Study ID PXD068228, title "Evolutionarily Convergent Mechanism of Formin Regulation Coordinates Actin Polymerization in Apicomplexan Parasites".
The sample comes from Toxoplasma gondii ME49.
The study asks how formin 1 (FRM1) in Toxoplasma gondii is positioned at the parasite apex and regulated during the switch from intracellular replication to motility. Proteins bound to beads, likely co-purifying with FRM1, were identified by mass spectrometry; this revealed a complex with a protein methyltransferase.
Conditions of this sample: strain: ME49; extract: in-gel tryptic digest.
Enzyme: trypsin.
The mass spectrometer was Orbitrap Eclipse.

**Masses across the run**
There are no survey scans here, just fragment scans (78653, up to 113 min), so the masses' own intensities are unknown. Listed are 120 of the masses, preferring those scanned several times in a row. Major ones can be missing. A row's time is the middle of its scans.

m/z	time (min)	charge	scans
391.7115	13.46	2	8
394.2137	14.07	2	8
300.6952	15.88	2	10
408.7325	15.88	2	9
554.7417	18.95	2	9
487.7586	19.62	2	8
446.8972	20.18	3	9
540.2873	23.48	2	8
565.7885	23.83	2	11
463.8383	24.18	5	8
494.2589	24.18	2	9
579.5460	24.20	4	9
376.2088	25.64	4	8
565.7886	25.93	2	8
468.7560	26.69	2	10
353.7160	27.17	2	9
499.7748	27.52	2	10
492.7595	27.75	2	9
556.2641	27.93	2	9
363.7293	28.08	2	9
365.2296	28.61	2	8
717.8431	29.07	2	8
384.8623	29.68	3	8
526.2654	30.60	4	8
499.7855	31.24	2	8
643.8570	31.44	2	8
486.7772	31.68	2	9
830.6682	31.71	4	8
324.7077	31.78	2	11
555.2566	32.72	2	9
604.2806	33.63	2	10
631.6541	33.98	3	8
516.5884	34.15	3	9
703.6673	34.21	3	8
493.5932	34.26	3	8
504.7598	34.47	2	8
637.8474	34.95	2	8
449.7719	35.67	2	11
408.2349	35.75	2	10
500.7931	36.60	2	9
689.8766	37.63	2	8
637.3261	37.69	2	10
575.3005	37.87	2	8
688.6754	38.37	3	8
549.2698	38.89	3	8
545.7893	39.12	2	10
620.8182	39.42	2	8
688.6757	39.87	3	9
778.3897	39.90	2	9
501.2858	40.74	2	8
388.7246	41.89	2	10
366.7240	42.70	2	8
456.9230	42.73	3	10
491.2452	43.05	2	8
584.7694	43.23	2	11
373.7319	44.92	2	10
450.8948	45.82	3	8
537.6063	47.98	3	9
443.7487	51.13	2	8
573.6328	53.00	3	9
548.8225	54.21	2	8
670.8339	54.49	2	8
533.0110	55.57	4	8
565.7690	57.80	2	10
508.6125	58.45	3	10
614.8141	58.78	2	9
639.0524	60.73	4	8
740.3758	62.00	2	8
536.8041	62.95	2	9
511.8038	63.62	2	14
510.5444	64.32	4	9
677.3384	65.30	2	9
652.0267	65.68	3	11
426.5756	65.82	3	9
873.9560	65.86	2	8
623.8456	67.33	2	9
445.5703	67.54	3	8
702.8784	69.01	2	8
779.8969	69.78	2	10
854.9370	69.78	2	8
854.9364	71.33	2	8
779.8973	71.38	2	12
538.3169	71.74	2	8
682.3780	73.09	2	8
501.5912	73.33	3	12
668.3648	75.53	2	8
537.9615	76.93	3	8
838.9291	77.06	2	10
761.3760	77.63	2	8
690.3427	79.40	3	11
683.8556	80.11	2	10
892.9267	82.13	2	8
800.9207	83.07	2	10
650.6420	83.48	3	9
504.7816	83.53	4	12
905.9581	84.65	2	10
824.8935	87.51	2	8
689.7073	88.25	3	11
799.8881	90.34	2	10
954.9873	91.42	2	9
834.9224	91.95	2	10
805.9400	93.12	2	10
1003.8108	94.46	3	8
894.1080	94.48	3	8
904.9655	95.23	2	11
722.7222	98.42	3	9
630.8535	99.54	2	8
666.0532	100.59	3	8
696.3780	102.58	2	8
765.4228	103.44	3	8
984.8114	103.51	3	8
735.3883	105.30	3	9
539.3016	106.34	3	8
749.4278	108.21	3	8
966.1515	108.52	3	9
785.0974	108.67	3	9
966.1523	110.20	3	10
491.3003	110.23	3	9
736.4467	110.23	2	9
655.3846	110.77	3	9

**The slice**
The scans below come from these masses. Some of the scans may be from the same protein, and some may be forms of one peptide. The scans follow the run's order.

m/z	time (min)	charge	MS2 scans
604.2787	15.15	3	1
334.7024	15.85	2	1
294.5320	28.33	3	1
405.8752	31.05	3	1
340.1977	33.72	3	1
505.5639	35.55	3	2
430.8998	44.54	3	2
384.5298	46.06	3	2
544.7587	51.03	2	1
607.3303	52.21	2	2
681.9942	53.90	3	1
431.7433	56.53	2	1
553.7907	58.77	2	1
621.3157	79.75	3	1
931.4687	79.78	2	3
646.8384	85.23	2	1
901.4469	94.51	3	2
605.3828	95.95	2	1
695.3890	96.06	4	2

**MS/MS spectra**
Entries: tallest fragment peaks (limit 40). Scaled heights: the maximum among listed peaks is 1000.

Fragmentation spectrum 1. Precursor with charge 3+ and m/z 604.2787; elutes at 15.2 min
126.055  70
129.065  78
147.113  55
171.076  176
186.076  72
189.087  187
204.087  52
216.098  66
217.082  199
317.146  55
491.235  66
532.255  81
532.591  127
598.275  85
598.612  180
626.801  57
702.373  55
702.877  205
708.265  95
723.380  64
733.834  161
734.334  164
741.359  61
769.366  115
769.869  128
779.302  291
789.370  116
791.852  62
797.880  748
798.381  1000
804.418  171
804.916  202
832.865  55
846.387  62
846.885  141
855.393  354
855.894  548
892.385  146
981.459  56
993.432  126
Proposed peptide: TDGGLDRDEEYRQEK (high, 99%)
Protein: Cwf21 protein (TGME49_282140, S8F6P8)
Annotation: y13++ isotope at 798.38 | y13++ at 797.88 | y14++ isotope at 855.89 | y14++ at 855.39 | b2 at 217.08 | a2 at 189.09 | prec-NH3+++ at 598.61 | y14-NH3++ at 846.89 | y12++ isotope at 769.87 | y13+++ isotope at 532.59 | y13-NH3++ at 789.37 | y12++ at 769.37 | prec-H2O+++ at 598.28 | y13+++ at 532.26 | y7++ at 491.24 | y5 at 723.38 | y14-H2O++ at 846.39 | y9++ at 626.80 | y7 at 981.46 | b14++ at 832.87 | y1 at 147.11
Probably co-isolated: TNTLAEDC[Carbamidomethyl]ER (2+, m/z 604.76): b2 at 216.10 | b3 at 317.15 | y5 at 708.27 | y6 at 779.30 | y7 at 892.39 | y8 at 993.43

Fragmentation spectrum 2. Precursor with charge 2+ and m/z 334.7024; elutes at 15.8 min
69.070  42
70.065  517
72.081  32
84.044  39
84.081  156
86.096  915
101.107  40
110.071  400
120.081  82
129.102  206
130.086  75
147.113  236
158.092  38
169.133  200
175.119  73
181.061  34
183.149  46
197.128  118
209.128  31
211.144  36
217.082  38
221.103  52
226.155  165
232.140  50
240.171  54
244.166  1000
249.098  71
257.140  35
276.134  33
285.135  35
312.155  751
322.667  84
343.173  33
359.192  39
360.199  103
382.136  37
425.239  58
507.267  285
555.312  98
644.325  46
Proposed peptide: unassigned

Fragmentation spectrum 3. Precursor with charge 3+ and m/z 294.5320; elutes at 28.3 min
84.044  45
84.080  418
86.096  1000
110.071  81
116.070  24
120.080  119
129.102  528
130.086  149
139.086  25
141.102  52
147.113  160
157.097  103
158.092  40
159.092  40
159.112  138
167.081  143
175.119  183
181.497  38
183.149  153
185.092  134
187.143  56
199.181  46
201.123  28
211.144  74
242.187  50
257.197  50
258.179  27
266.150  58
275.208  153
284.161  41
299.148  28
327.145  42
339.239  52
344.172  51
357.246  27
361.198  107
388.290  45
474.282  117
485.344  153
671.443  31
Proposed peptide: LPSVPLKK (high, 99%)
Protein: Peptidyl-prolyl cis-trans isomerase (TGME49_227850, S8GFQ1)
Annotation: L/I immonium at 86.10 | y1-H2O at 129.10 | K-NH3 immonium at 84.08 | y1 at 147.11 | y4 at 485.34 | y2 at 275.21 | a2 at 183.15 | y1-NH3 at 130.09 | int PS-H2O at 167.08 | int PS at 185.09 | int PS-CO at 157.10 | b2 at 211.14 | int PSV-H2O at 266.15 | int PLK at 339.24 | int LK at 242.19 | y2-H2O at 257.20 | y3 at 388.29 | int PSV at 284.16 | y6 at 671.44 | y2-NH3 at 258.18

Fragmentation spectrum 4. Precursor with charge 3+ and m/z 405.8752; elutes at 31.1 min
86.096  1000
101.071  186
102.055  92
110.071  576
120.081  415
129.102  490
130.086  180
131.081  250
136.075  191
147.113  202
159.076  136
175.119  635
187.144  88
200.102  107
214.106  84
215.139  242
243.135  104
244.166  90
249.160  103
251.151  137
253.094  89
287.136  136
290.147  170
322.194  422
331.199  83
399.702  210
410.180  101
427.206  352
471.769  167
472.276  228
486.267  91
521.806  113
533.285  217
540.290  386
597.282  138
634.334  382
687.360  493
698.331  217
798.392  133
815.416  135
Proposed peptide: IESAQFLHDR (high, 99%)
Protein: Uncharacterized protein (TGRH88_061390, A0A7J6JWR0)
Annotation: L/I immonium at 86.10 | y1 at 175.12 | H immonium at 110.07 | y5 at 687.36 | F immonium at 120.08 | y4 at 540.29 | y3 at 427.21 | int SA-CO at 131.08 | a2 at 215.14 | y6-NH3++ at 399.70 | Q immonium at 101.07 | y2 at 290.15 | int LH at 251.15 | int SAQ at 287.14 | int SA at 159.08 | y6 at 815.42 | y6-NH3 at 798.39 | int AQ at 200.10 | b2 at 243.14 | y3-NH3 at 410.18 | E immonium at 102.06 | int HD at 253.09 | y3++ at 214.11

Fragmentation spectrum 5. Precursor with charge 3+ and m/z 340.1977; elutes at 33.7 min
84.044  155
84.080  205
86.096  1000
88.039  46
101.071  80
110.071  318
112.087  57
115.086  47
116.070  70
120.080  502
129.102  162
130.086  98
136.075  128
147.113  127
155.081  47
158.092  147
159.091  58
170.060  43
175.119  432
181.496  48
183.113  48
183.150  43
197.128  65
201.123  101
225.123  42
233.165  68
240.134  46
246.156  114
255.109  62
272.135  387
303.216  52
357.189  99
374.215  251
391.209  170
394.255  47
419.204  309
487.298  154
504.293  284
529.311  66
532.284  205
Proposed peptide: RDFLLQAR (high, 99%)
Protein: Cwf21 protein (TGME49_282140, S8F6P8)
Annotation: L/I immonium at 86.10 | F immonium at 120.08 | y1 at 175.12 | b2 at 272.14 | b3 at 419.20 | a4 at 504.29 | y3 at 374.22 | b4 at 532.28 | a3 at 391.21 | Q-NH3 immonium at 84.04 | y4 at 487.30 | y1-NH3 at 158.09 | y2 at 246.16 | y3-NH3 at 357.19 | Q immonium at 101.07 | b2-NH3 at 255.11 | R-NH3 immonium at 112.09 | D immonium at 88.04

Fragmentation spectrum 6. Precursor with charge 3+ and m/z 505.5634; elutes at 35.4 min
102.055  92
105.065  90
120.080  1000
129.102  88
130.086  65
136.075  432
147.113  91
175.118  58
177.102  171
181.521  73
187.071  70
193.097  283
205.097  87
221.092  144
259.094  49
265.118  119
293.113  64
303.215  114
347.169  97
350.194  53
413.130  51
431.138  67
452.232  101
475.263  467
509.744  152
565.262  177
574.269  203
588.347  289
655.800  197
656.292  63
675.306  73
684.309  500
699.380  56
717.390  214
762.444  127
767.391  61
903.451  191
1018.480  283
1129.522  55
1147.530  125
Proposed peptide: FGYEDGEEIGDRK (high, 99%)
Protein: Cwf21 protein (TGME49_282140, S8F6P8)
Annotation: F immonium at 120.08 | y12++ at 684.31 | y4 at 475.26 | Y immonium at 136.08 | y5 at 588.35 | int GY-CO at 193.10 | y9 at 1018.48 | y6 at 717.39 | y10++ at 574.27 | y11++ at 655.80 | y8 at 903.45 | y10-H2O++ at 565.26 | a2 at 177.10 | y9++ at 509.74 | int GY at 221.09 | y10 at 1147.53 | int YE-CO at 265.12 | y2 at 303.22 | y8++ at 452.23 | E immonium at 102.06 | y1 at 147.11 | y1-H2O at 129.10 | b2 at 205.10 | y12-H2O++ at 675.31 | int GE at 187.07 | y1-NH3 at 130.09 | int YE at 293.11 | y6-H2O at 699.38 | y10-H2O at 1129.52 | y6-H2O++ at 350.19 | int EE at 259.09

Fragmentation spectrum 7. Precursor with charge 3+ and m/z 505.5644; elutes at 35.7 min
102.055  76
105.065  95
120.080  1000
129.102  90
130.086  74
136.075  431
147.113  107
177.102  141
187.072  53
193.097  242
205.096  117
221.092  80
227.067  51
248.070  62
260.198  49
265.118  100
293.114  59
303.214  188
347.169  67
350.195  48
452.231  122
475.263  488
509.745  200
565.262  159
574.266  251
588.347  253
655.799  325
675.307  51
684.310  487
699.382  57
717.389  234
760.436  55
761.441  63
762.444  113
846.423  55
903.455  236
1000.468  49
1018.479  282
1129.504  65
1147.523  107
The same precursor as scan 6 and at about the same time. Recurring here: that scan's y8, y8++, y9, y9++, y10, y10++, y11++ and y12++.
Proposed peptide: FGYEDGEEIGDRK (high, 99%)
Protein: Cwf21 protein (TGME49_282140, S8F6P8)
Annotation: F immonium at 120.08 | y4 at 475.26 | y12++ at 684.31 | Y immonium at 136.08 | y11++ at 655.80 | y9 at 1018.48 | y5 at 588.35 | y10++ at 574.27 | int GY-CO at 193.10 | y8 at 903.46 | y6 at 717.39 | y9++ at 509.75 | y2 at 303.21 | y10-H2O++ at 565.26 | a2 at 177.10 | y8++ at 452.23 | b2 at 205.10 | y1 at 147.11 | y10 at 1147.52 | int YE-CO at 265.12 | y1-H2O at 129.10 | int GY at 221.09 | E immonium at 102.06 | y1-NH3 at 130.09 | y10-H2O at 1129.50 | int YE at 293.11 | y6-H2O at 699.38 | int GE at 187.07 | y12-H2O++ at 675.31 | y9-H2O at 1000.47 | y6-H2O++ at 350.20

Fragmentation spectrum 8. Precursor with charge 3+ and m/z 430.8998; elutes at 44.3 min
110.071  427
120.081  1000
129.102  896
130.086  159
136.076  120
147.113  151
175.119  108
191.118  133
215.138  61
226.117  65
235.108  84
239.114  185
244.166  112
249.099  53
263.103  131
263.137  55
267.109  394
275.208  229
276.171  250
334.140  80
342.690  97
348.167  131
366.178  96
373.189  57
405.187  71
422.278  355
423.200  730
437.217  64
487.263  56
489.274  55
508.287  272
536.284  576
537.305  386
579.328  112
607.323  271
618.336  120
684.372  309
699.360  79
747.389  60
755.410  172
Proposed peptide: HEVGLAFDFKK (high, 99%)
Protein: Cwf21 protein (TGME49_282140, S8F6P8)
Annotation: F immonium at 120.08 | y1-H2O at 129.10 | b4 at 423.20 | b5 at 536.28 | H immonium at 110.07 | b2 at 267.11 | y4 at 537.31 | y3 at 422.28 | y5 at 684.37 | a5 at 508.29 | b6 at 607.32 | int FK at 276.17 | y2 at 275.21 | a2 at 239.11 | y6 at 755.41 | y1-NH3 at 130.09 | y1 at 147.11 | int FD at 263.10 | b3-H2O at 348.17 | a6 at 579.33 | y5++ at 342.69 | b3 at 366.18 | int FD-CO at 235.11 | int AFD at 334.14 | b4-H2O at 405.19 | b2-H2O at 249.10

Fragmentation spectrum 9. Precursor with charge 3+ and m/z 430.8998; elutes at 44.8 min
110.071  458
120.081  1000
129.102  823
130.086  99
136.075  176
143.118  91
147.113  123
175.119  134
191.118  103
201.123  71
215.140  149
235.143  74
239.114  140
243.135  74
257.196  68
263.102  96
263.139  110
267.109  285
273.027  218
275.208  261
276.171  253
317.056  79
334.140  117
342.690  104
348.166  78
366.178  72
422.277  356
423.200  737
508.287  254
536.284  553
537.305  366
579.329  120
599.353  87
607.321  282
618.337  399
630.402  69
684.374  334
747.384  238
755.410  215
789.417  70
The same precursor as scan 8 and at about the same time. The peaks in common include that scan's b6, y1, y2, y3, y4, y5, y5++ and y6.
Proposed peptide: HEVGLAFDFKK (high, 99%)
Protein: Cwf21 protein (TGME49_282140, S8F6P8)
Annotation: F immonium at 120.08 | y1-H2O at 129.10 | b4 at 423.20 | b5 at 536.28 | H immonium at 110.07 | y4 at 537.31 | y3 at 422.28 | y5 at 684.37 | b2 at 267.11 | b6 at 607.32 | y2 at 275.21 | a5 at 508.29 | int FK at 276.17 | y6 at 755.41 | a2 at 239.11 | y1 at 147.11 | a6 at 579.33 | int AFD at 334.14 | y5++ at 342.69 | y1-NH3 at 130.09 | int FD at 263.10 | b3-H2O at 348.17 | b3 at 366.18 | y2-H2O at 257.20

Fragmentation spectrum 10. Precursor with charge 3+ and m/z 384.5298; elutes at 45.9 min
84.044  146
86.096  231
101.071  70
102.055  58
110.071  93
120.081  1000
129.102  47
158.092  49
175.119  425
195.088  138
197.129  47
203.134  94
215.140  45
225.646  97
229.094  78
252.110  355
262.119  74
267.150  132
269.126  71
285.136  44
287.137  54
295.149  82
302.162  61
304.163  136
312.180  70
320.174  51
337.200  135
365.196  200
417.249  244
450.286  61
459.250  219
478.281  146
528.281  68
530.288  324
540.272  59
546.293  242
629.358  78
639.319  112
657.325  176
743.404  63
Proposed peptide: FFNNVAFHR (high, 99%)
Protein: Peptidyl-prolyl cis-trans isomerase (TGME49_227850, S8GFQ1)
Annotation: F immonium at 120.08 | y1 at 175.12 | y4 at 530.29 | y3 at 459.25 | a2 at 267.15 | H immonium at 110.07 | b2 at 295.15 | int NN at 229.09 | y5 at 629.36 | int FN at 262.12 | y2 at 312.18 | y6 at 743.40 | y1-NH3 at 158.09 | int FH at 285.14

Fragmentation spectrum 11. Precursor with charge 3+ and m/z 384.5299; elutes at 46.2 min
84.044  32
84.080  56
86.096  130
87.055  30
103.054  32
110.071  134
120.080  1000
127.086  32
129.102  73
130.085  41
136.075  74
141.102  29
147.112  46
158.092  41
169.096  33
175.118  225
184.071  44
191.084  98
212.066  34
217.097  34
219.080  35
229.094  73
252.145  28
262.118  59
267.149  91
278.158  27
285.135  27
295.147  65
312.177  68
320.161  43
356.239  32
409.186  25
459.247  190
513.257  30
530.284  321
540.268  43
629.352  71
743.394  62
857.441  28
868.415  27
The same precursor as scan 10 and at about the same time. The peaks in common include that scan's b2, y1, y2, y3, y4, y5 and y6.
Proposed peptide: FFNNVAFHR (high, 99%)
Protein: Peptidyl-prolyl cis-trans isomerase (TGME49_227850, S8GFQ1)
Annotation: F immonium at 120.08 | y4 at 530.28 | y1 at 175.12 | y3 at 459.25 | H immonium at 110.07 | a2 at 267.15 | int NN at 229.09 | y5 at 629.35 | y2 at 312.18 | b2 at 295.15 | y6 at 743.39 | int FN at 262.12 | y1-NH3 at 158.09 | y4-NH3 at 513.26 | N immonium at 87.06 | y7 at 857.44 | int FH at 285.14 | b3 at 409.19

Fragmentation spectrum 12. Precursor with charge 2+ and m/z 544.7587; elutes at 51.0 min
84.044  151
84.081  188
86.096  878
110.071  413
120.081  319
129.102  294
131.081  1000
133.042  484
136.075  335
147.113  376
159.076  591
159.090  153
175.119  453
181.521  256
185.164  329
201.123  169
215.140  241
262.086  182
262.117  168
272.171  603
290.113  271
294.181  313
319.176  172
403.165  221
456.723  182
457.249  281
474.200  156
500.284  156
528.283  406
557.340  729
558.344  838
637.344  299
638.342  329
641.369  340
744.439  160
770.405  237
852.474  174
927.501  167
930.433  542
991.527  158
Proposed peptide: SAC[Carbamidomethyl]ELAYFK (high, 99%)
Protein: Peptidyl-prolyl cis-trans isomerase (TGME49_227850, S8GFQ1)
Annotation: a2 at 131.08 | L/I immonium at 86.10 | b2 at 159.08 | y7 at 930.43 | C(cam) immonium at 133.04 | y4 at 528.28 | y1 at 147.11 | y5 at 641.37 | Y immonium at 136.08 | F immonium at 120.08 | y2 at 294.18 | y1-H2O at 129.10 | y3 at 457.25 | y6 at 770.41 | int C[Carbamidomethyl]EL at 403.17 | K-NH3 immonium at 84.08 | y7-H2O++ at 456.72 | int AC[Carbamidomethyl]EL at 474.20 | E-H2O immonium at 84.04

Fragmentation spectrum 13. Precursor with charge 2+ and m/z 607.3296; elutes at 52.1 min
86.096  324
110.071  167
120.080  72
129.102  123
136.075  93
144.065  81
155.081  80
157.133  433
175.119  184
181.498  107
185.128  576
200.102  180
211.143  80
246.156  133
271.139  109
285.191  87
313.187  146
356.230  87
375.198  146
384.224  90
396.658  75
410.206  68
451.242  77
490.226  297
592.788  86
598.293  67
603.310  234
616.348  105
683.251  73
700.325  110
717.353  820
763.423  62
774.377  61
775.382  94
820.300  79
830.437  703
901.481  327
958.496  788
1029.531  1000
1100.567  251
Proposed peptide: LAAGALNIDEAR (high, 99%)
Protein: Cwf21 protein (TGME49_282140, S8F6P8)
Annotation: y10 at 1029.53 | y6 at 717.35 | y9 at 958.50 | y7 at 830.44 | b2 at 185.13 | a2 at 157.13 | y8 at 901.48 | L/I immonium at 86.10 | y4 at 490.23 | y11 at 1100.57 | y5 at 603.31 | y1 at 175.12 | int AAG at 200.10 | b4 at 313.19 | y3 at 375.20 | y2 at 246.16 | y6-NH3 at 700.33 | int AAGA at 271.14 | b5 at 384.22 | a5 at 356.23 | a4 at 285.19 | y8++ at 451.24

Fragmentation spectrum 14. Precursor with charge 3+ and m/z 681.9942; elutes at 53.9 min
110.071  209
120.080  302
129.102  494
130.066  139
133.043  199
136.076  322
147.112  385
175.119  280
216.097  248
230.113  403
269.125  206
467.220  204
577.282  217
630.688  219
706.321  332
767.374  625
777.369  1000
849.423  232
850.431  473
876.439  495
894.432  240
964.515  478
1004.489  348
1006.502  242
Proposed peptide: TAQHTLDLC[Carbamidomethyl]GAVAEEETAK (fairly high, 90%)
Protein: Uncharacterized protein (TGRH88_061390, A0A7J6JWR0)
Annotation: y7 at 777.37 | b7 at 767.37 | y8 at 876.44 | y1-H2O at 129.10 | y1 at 147.11 | y10 at 1004.49 | y6 at 706.32 | y5 at 577.28 | H immonium at 110.07 | C(cam) immonium at 133.04

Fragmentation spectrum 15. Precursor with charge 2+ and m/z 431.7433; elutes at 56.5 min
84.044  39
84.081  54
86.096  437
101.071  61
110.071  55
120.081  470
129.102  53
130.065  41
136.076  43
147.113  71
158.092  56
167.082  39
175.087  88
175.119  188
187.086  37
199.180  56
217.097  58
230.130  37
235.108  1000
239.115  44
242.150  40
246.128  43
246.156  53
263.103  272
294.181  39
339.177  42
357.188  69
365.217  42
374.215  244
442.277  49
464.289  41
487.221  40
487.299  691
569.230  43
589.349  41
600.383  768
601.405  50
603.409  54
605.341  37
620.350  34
Relative to scan 5, the neutral mass is about 156.10 Da lighter. Shared peaks include that scan's y1, y2, y3 and y4. Shifted by that mass: scan 5's b3 to 263.10 (b2 here).
Proposed peptide: DFLLQAR (high, 99%)
Protein: Cwf21 protein (TGME49_282140, S8F6P8)
Annotation: a2 at 235.11 | y5 at 600.38 | y4 at 487.30 | F immonium at 120.08 | L/I immonium at 86.10 | b2 at 263.10 | y3 at 374.22 | y1 at 175.12 | y3-NH3 at 357.19 | Q immonium at 101.07 | y1-NH3 at 158.09 | y2 at 246.16 | int LQ at 242.15 | Q-NH3 immonium at 84.04

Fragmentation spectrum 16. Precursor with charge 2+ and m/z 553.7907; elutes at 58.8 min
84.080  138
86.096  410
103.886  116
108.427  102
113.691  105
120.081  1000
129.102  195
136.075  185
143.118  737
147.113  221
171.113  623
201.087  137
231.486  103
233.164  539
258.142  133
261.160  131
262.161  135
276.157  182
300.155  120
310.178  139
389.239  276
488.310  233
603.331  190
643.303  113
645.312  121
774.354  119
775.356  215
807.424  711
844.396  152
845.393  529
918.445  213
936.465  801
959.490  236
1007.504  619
Proposed peptide: VAEGFDVLEK (high, 99%)
Protein: Peptidyl-prolyl cis-trans isomerase (TGME49_227850, S8GFQ1)
Annotation: F immonium at 120.08 | y8 at 936.47 | a2 at 143.12 | y7 at 807.42 | b2 at 171.11 | y9 at 1007.50 | L/I immonium at 86.10 | y3 at 389.24 | y4 at 488.31 | y1 at 147.11 | y1-H2O at 129.10 | y5 at 603.33 | y2 at 276.16 | K-NH3 immonium at 84.08 | int AE at 201.09 | y2-H2O at 258.14 | b3 at 300.16

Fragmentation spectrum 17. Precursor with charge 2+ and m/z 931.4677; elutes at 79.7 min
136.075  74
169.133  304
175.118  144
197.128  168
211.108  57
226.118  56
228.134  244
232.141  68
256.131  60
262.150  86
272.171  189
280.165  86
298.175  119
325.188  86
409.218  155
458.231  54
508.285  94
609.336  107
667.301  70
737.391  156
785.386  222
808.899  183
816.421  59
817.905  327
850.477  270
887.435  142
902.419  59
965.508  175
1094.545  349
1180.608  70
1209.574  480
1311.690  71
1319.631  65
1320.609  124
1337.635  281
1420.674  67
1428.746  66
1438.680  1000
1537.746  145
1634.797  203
Proposed peptide: LNPVTQDEDLQTVFSR (high, 99%)
Protein: Peptidyl-prolyl cis-trans isomerase (TGME49_227850, S8GFQ1)
Annotation: y12 at 1438.68 | y10 at 1209.57 | y9 at 1094.55 | y14++ at 817.91 | int PV-CO at 169.13 | y11 at 1337.64 | y7 at 850.48 | b2 at 228.13 | y14 at 1634.80 | y14-H2O++ at 808.90 | y8 at 965.51 | int PV at 197.13 | y6 at 737.39 | y3 at 409.22 | y13 at 1537.75 | y1 at 175.12 | y11-NH3 at 1320.61 | int PVT at 298.18 | y5 at 609.34 | y4 at 508.29 | int PVT-H2O at 280.17 | b3 at 325.19 | y2 at 262.15 | y12-H2O at 1420.67 | y11-H2O at 1319.63 | b2-NH3 at 211.11

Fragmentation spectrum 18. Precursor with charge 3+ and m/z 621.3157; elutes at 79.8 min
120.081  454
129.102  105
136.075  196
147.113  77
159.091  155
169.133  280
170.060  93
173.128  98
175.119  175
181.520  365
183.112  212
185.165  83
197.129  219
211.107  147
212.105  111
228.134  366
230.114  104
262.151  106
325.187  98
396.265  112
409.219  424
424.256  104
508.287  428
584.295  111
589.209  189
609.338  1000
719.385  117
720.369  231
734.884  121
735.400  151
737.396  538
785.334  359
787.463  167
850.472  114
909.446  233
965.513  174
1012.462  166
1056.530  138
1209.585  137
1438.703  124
The same neutral mass as scan 17, in a different charge state and at about the same time. Shared peaks include scan 17's y3, y4, y5, y6, y7, y8, y10 and y12.
Proposed peptide: LNPVTQDEDLQTVFSR (high, 99%)
Protein: Peptidyl-prolyl cis-trans isomerase (TGME49_227850, S8GFQ1)
Annotation: y5 at 609.34 | y6 at 737.40 | F immonium at 120.08 | y4 at 508.29 | y3 at 409.22 | b2 at 228.13 | int PV-CO at 169.13 | y6-NH3 at 720.37 | int PV at 197.13 | y1 at 175.12 | y8 at 965.51 | b9 at 1012.46 | b2-NH3 at 211.11 | y10 at 1209.59 | y12 at 1438.70 | y6-H2O at 719.39 | y7 at 850.47 | int NP at 212.11 | y2 at 262.15 | b4 at 424.26 | int TQ at 230.11 | b3 at 325.19

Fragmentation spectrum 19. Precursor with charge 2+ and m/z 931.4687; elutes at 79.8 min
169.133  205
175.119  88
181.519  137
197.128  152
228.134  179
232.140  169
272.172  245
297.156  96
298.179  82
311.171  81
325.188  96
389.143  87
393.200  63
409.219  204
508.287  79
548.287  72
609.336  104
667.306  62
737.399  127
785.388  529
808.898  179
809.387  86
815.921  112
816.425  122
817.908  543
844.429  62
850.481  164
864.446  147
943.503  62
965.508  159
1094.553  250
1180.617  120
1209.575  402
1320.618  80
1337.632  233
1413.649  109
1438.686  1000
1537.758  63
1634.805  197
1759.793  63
The same precursor as scan 17 and at about the same time. Recurring here: that scan's y8, y9, y10, y11, y12, y13, y14 and y14++.
Proposed peptide: LNPVTQDEDLQTVFSR (high, 99%)
Protein: Peptidyl-prolyl cis-trans isomerase (TGME49_227850, S8GFQ1)
Annotation: y12 at 1438.69 | y14++ at 817.91 | y10 at 1209.58 | y9 at 1094.55 | y11 at 1337.63 | int PV-CO at 169.13 | y3 at 409.22 | y14 at 1634.81 | b2 at 228.13 | y14-H2O++ at 808.90 | y7 at 850.48 | y8 at 965.51 | int PV at 197.13 | y6 at 737.40 | y5 at 609.34 | b3 at 325.19 | y1 at 175.12 | y14-NH3++ at 809.39 | int PVT at 298.18 | int NPV at 311.17 | y11-NH3 at 1320.62 | y4 at 508.29 | y13 at 1537.76

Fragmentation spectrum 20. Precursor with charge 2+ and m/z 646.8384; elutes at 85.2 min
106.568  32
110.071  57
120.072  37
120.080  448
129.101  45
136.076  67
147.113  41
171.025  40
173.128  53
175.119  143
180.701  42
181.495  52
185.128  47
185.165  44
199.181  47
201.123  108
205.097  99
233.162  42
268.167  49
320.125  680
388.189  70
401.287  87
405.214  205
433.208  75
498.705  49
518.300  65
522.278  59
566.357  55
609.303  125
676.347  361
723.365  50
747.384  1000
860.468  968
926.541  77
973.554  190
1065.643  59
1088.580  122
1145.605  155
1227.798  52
Proposed peptide: FGDILAC[Carbamidomethyl]DIIR (high, 99%)
Protein: Peptidyl-prolyl cis-trans isomerase (TGME49_227850, S8GFQ1)
Annotation: y6 at 747.38 | y7 at 860.47 | b3 at 320.13 | F immonium at 120.08 | y5 at 676.35 | a4 at 405.21 | y8 at 973.55 | y10 at 1145.61 | y1 at 175.12 | y9 at 1088.58 | b2 at 205.10 | y3 at 401.29 | b4 at 433.21 | int LA at 185.13

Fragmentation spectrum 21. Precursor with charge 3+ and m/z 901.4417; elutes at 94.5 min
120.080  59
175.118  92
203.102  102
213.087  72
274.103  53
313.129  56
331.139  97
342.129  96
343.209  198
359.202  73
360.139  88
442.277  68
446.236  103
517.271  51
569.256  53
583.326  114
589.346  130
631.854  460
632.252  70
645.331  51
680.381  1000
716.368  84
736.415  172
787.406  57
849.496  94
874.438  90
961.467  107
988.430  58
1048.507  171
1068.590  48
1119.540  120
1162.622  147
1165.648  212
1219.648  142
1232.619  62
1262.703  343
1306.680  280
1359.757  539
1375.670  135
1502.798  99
Proposed peptide: SDAAEASPSATPDPVSGPSELFFVPAR (fairly high, 90%)
Protein: Uncharacterized protein (TGRH88_061390, A0A7J6JWR0)
Annotation: y12 at 1306.68 | y3 at 343.21 | y6 at 736.42 | y10 at 1162.62 | y11 at 1219.65 | y5 at 589.35 | y14 at 1502.80 | y7 at 849.50 | y1 at 175.12 | b7 at 632.25 | y4 at 442.28 | F immonium at 120.08 | b11 at 988.43 | b3 at 274.10 | int PSATPD at 569.26 | y12-NH3++ at 645.33

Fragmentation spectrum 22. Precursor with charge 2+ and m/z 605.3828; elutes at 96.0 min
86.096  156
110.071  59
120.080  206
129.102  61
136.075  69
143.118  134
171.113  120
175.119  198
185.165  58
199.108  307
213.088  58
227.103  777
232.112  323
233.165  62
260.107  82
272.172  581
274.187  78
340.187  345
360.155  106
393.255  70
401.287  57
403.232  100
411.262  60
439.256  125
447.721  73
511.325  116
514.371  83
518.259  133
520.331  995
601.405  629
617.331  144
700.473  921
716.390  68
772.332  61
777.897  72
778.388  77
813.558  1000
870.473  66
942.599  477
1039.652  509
Proposed peptide: VAPEIVSLLIR (high, 99%)
Protein: Uncharacterized protein (TGRH88_061390, A0A7J6JWR0)
Annotation: y7 at 813.56 | y9++ at 520.33 | y6 at 700.47 | int PE at 227.10 | y5 at 601.41 | y9 at 1039.65 | y8 at 942.60 | int PEI at 340.19 | int PE-CO at 199.11 | y1 at 175.12 | L/I immonium at 86.10 | a2 at 143.12 | int PEIV at 439.26 | b2 at 171.11 | y9-H2O++ at 511.33 | y4 at 514.37 | y3 at 401.29

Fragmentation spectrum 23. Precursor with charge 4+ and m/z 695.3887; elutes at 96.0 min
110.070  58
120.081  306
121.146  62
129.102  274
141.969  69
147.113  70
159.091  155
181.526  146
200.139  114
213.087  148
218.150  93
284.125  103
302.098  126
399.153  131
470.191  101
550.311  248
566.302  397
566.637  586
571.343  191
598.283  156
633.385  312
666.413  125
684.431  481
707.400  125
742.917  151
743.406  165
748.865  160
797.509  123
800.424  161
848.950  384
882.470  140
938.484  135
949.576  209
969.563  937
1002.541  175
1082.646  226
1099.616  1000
Proposed peptide: KVTLEILGDLPDADAKPPDNVLFVAK (fairly high, 90%)
Protein: Peptidyl-prolyl cis-trans isomerase (TGME49_227850, S8GFQ1)
Annotation: y10 at 1099.62 | b9 at 969.56 | y16+++ isotope at 566.64 | b6 at 684.43 | y16+++ at 566.30 | y16++ at 848.95 | F immonium at 120.08 | y1-H2O at 129.10 | y10++ at 550.31 | b10 at 1082.65 | b5 at 571.34 | y15++ at 800.42 | int PDADAK at 598.28 | y14++ at 742.92 | int PD at 213.09 | int PDAD at 399.15 | int DAD at 302.10 | b6-H2O at 666.41 | b7 at 797.51 | y2-H2O at 200.14 | int PDA at 284.13 | int PDADA at 470.19 | y2 at 218.15 | y1 at 147.11

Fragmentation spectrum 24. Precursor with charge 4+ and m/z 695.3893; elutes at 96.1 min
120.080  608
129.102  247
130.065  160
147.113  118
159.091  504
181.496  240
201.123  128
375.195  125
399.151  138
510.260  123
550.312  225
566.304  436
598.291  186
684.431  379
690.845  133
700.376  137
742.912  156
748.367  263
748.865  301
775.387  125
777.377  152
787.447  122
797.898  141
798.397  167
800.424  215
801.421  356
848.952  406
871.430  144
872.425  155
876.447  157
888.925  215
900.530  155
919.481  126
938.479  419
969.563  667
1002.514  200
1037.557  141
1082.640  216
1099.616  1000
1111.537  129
The same precursor as scan 23 and at about the same time. Shared peaks include that scan's b10, y1, y10, y10++, y14++, y15++, y16++ and y16+++.
Proposed peptide: KVTLEILGDLPDADAKPPDNVLFVAK (fairly high, 90%)
Protein: Peptidyl-prolyl cis-trans isomerase (TGME49_227850, S8GFQ1)
Annotation: y10 at 1099.62 | b9 at 969.56 | F immonium at 120.08 | y16+++ at 566.30 | y16++ at 848.95 | b6 at 684.43 | y1-H2O at 129.10 | y10++ at 550.31 | b10 at 1082.64 | y15++ at 800.42 | y14++ at 742.91 | int PDAD at 399.15 | y2-NH3 at 201.12 | y1 at 147.11

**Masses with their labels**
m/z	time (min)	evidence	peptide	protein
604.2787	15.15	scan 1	TDGGLDRDEEYRQEK	Cwf21 protein (S8F6P8)
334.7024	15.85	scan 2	no label	-
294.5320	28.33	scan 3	LPSVPLKK	Peptidyl-prolyl cis-trans isomerase (S8GFQ1)
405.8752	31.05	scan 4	IESAQFLHDR	Uncharacterized protein (A0A7J6JWR0)
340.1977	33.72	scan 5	RDFLLQAR	Cwf21 protein (S8F6P8)
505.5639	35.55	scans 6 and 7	FGYEDGEEIGDRK	Cwf21 protein (S8F6P8)
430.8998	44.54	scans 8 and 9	HEVGLAFDFKK	Cwf21 protein (S8F6P8)
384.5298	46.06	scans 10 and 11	FFNNVAFHR	Peptidyl-prolyl cis-trans isomerase (S8GFQ1)
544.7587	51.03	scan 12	SAC[Carbamidomethyl]ELAYFK	Peptidyl-prolyl cis-trans isomerase (S8GFQ1)
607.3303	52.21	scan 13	LAAGALNIDEAR	Cwf21 protein (S8F6P8)
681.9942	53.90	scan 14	TAQHTLDLC[Carbamidomethyl]GAVAEEETAK	Uncharacterized protein (A0A7J6JWR0)
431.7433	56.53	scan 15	DFLLQAR	Cwf21 protein (S8F6P8)
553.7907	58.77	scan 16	VAEGFDVLEK	Peptidyl-prolyl cis-trans isomerase (S8GFQ1)
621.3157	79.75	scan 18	LNPVTQDEDLQTVFSR	Peptidyl-prolyl cis-trans isomerase (S8GFQ1)
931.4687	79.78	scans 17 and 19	LNPVTQDEDLQTVFSR	Peptidyl-prolyl cis-trans isomerase (S8GFQ1)
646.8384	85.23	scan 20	FGDILAC[Carbamidomethyl]DIIR	Peptidyl-prolyl cis-trans isomerase (S8GFQ1)
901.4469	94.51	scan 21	SDAAEASPSATPDPVSGPSELFFVPAR	Uncharacterized protein (A0A7J6JWR0)
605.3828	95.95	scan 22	VAPEIVSLLIR	Uncharacterized protein (A0A7J6JWR0)
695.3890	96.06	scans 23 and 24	KVTLEILGDLPDADAKPPDNVLFVAK	Peptidyl-prolyl cis-trans isomerase (S8GFQ1)

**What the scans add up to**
- Scans 1, 5, 6, 7, 8, 9, 13 and 15: 6 peptides of Cwf21 protein (TGME49_282140, S8F6P8). These scans cover residues 166-188, 212-219, 421-433 and 643-657 of its 669 residues.
- Scans 3, 10, 11, 12, 16, 17, 18, 19, 20, 23 and 24: 7 peptides of Peptidyl-prolyl cis-trans isomerase (TGME49_227850, S8GFQ1). These scans cover residues 36-44, 106-113, 261-270, 343-395 and 414-422 of its 592 residues.
- Scans 4, 14, 21 and 22: 4 peptides of Uncharacterized protein (TGRH88_061390, A0A7J6JWR0). These scans cover residues 22-48, 545-563, 568-578 and 845-854 of its 903 residues.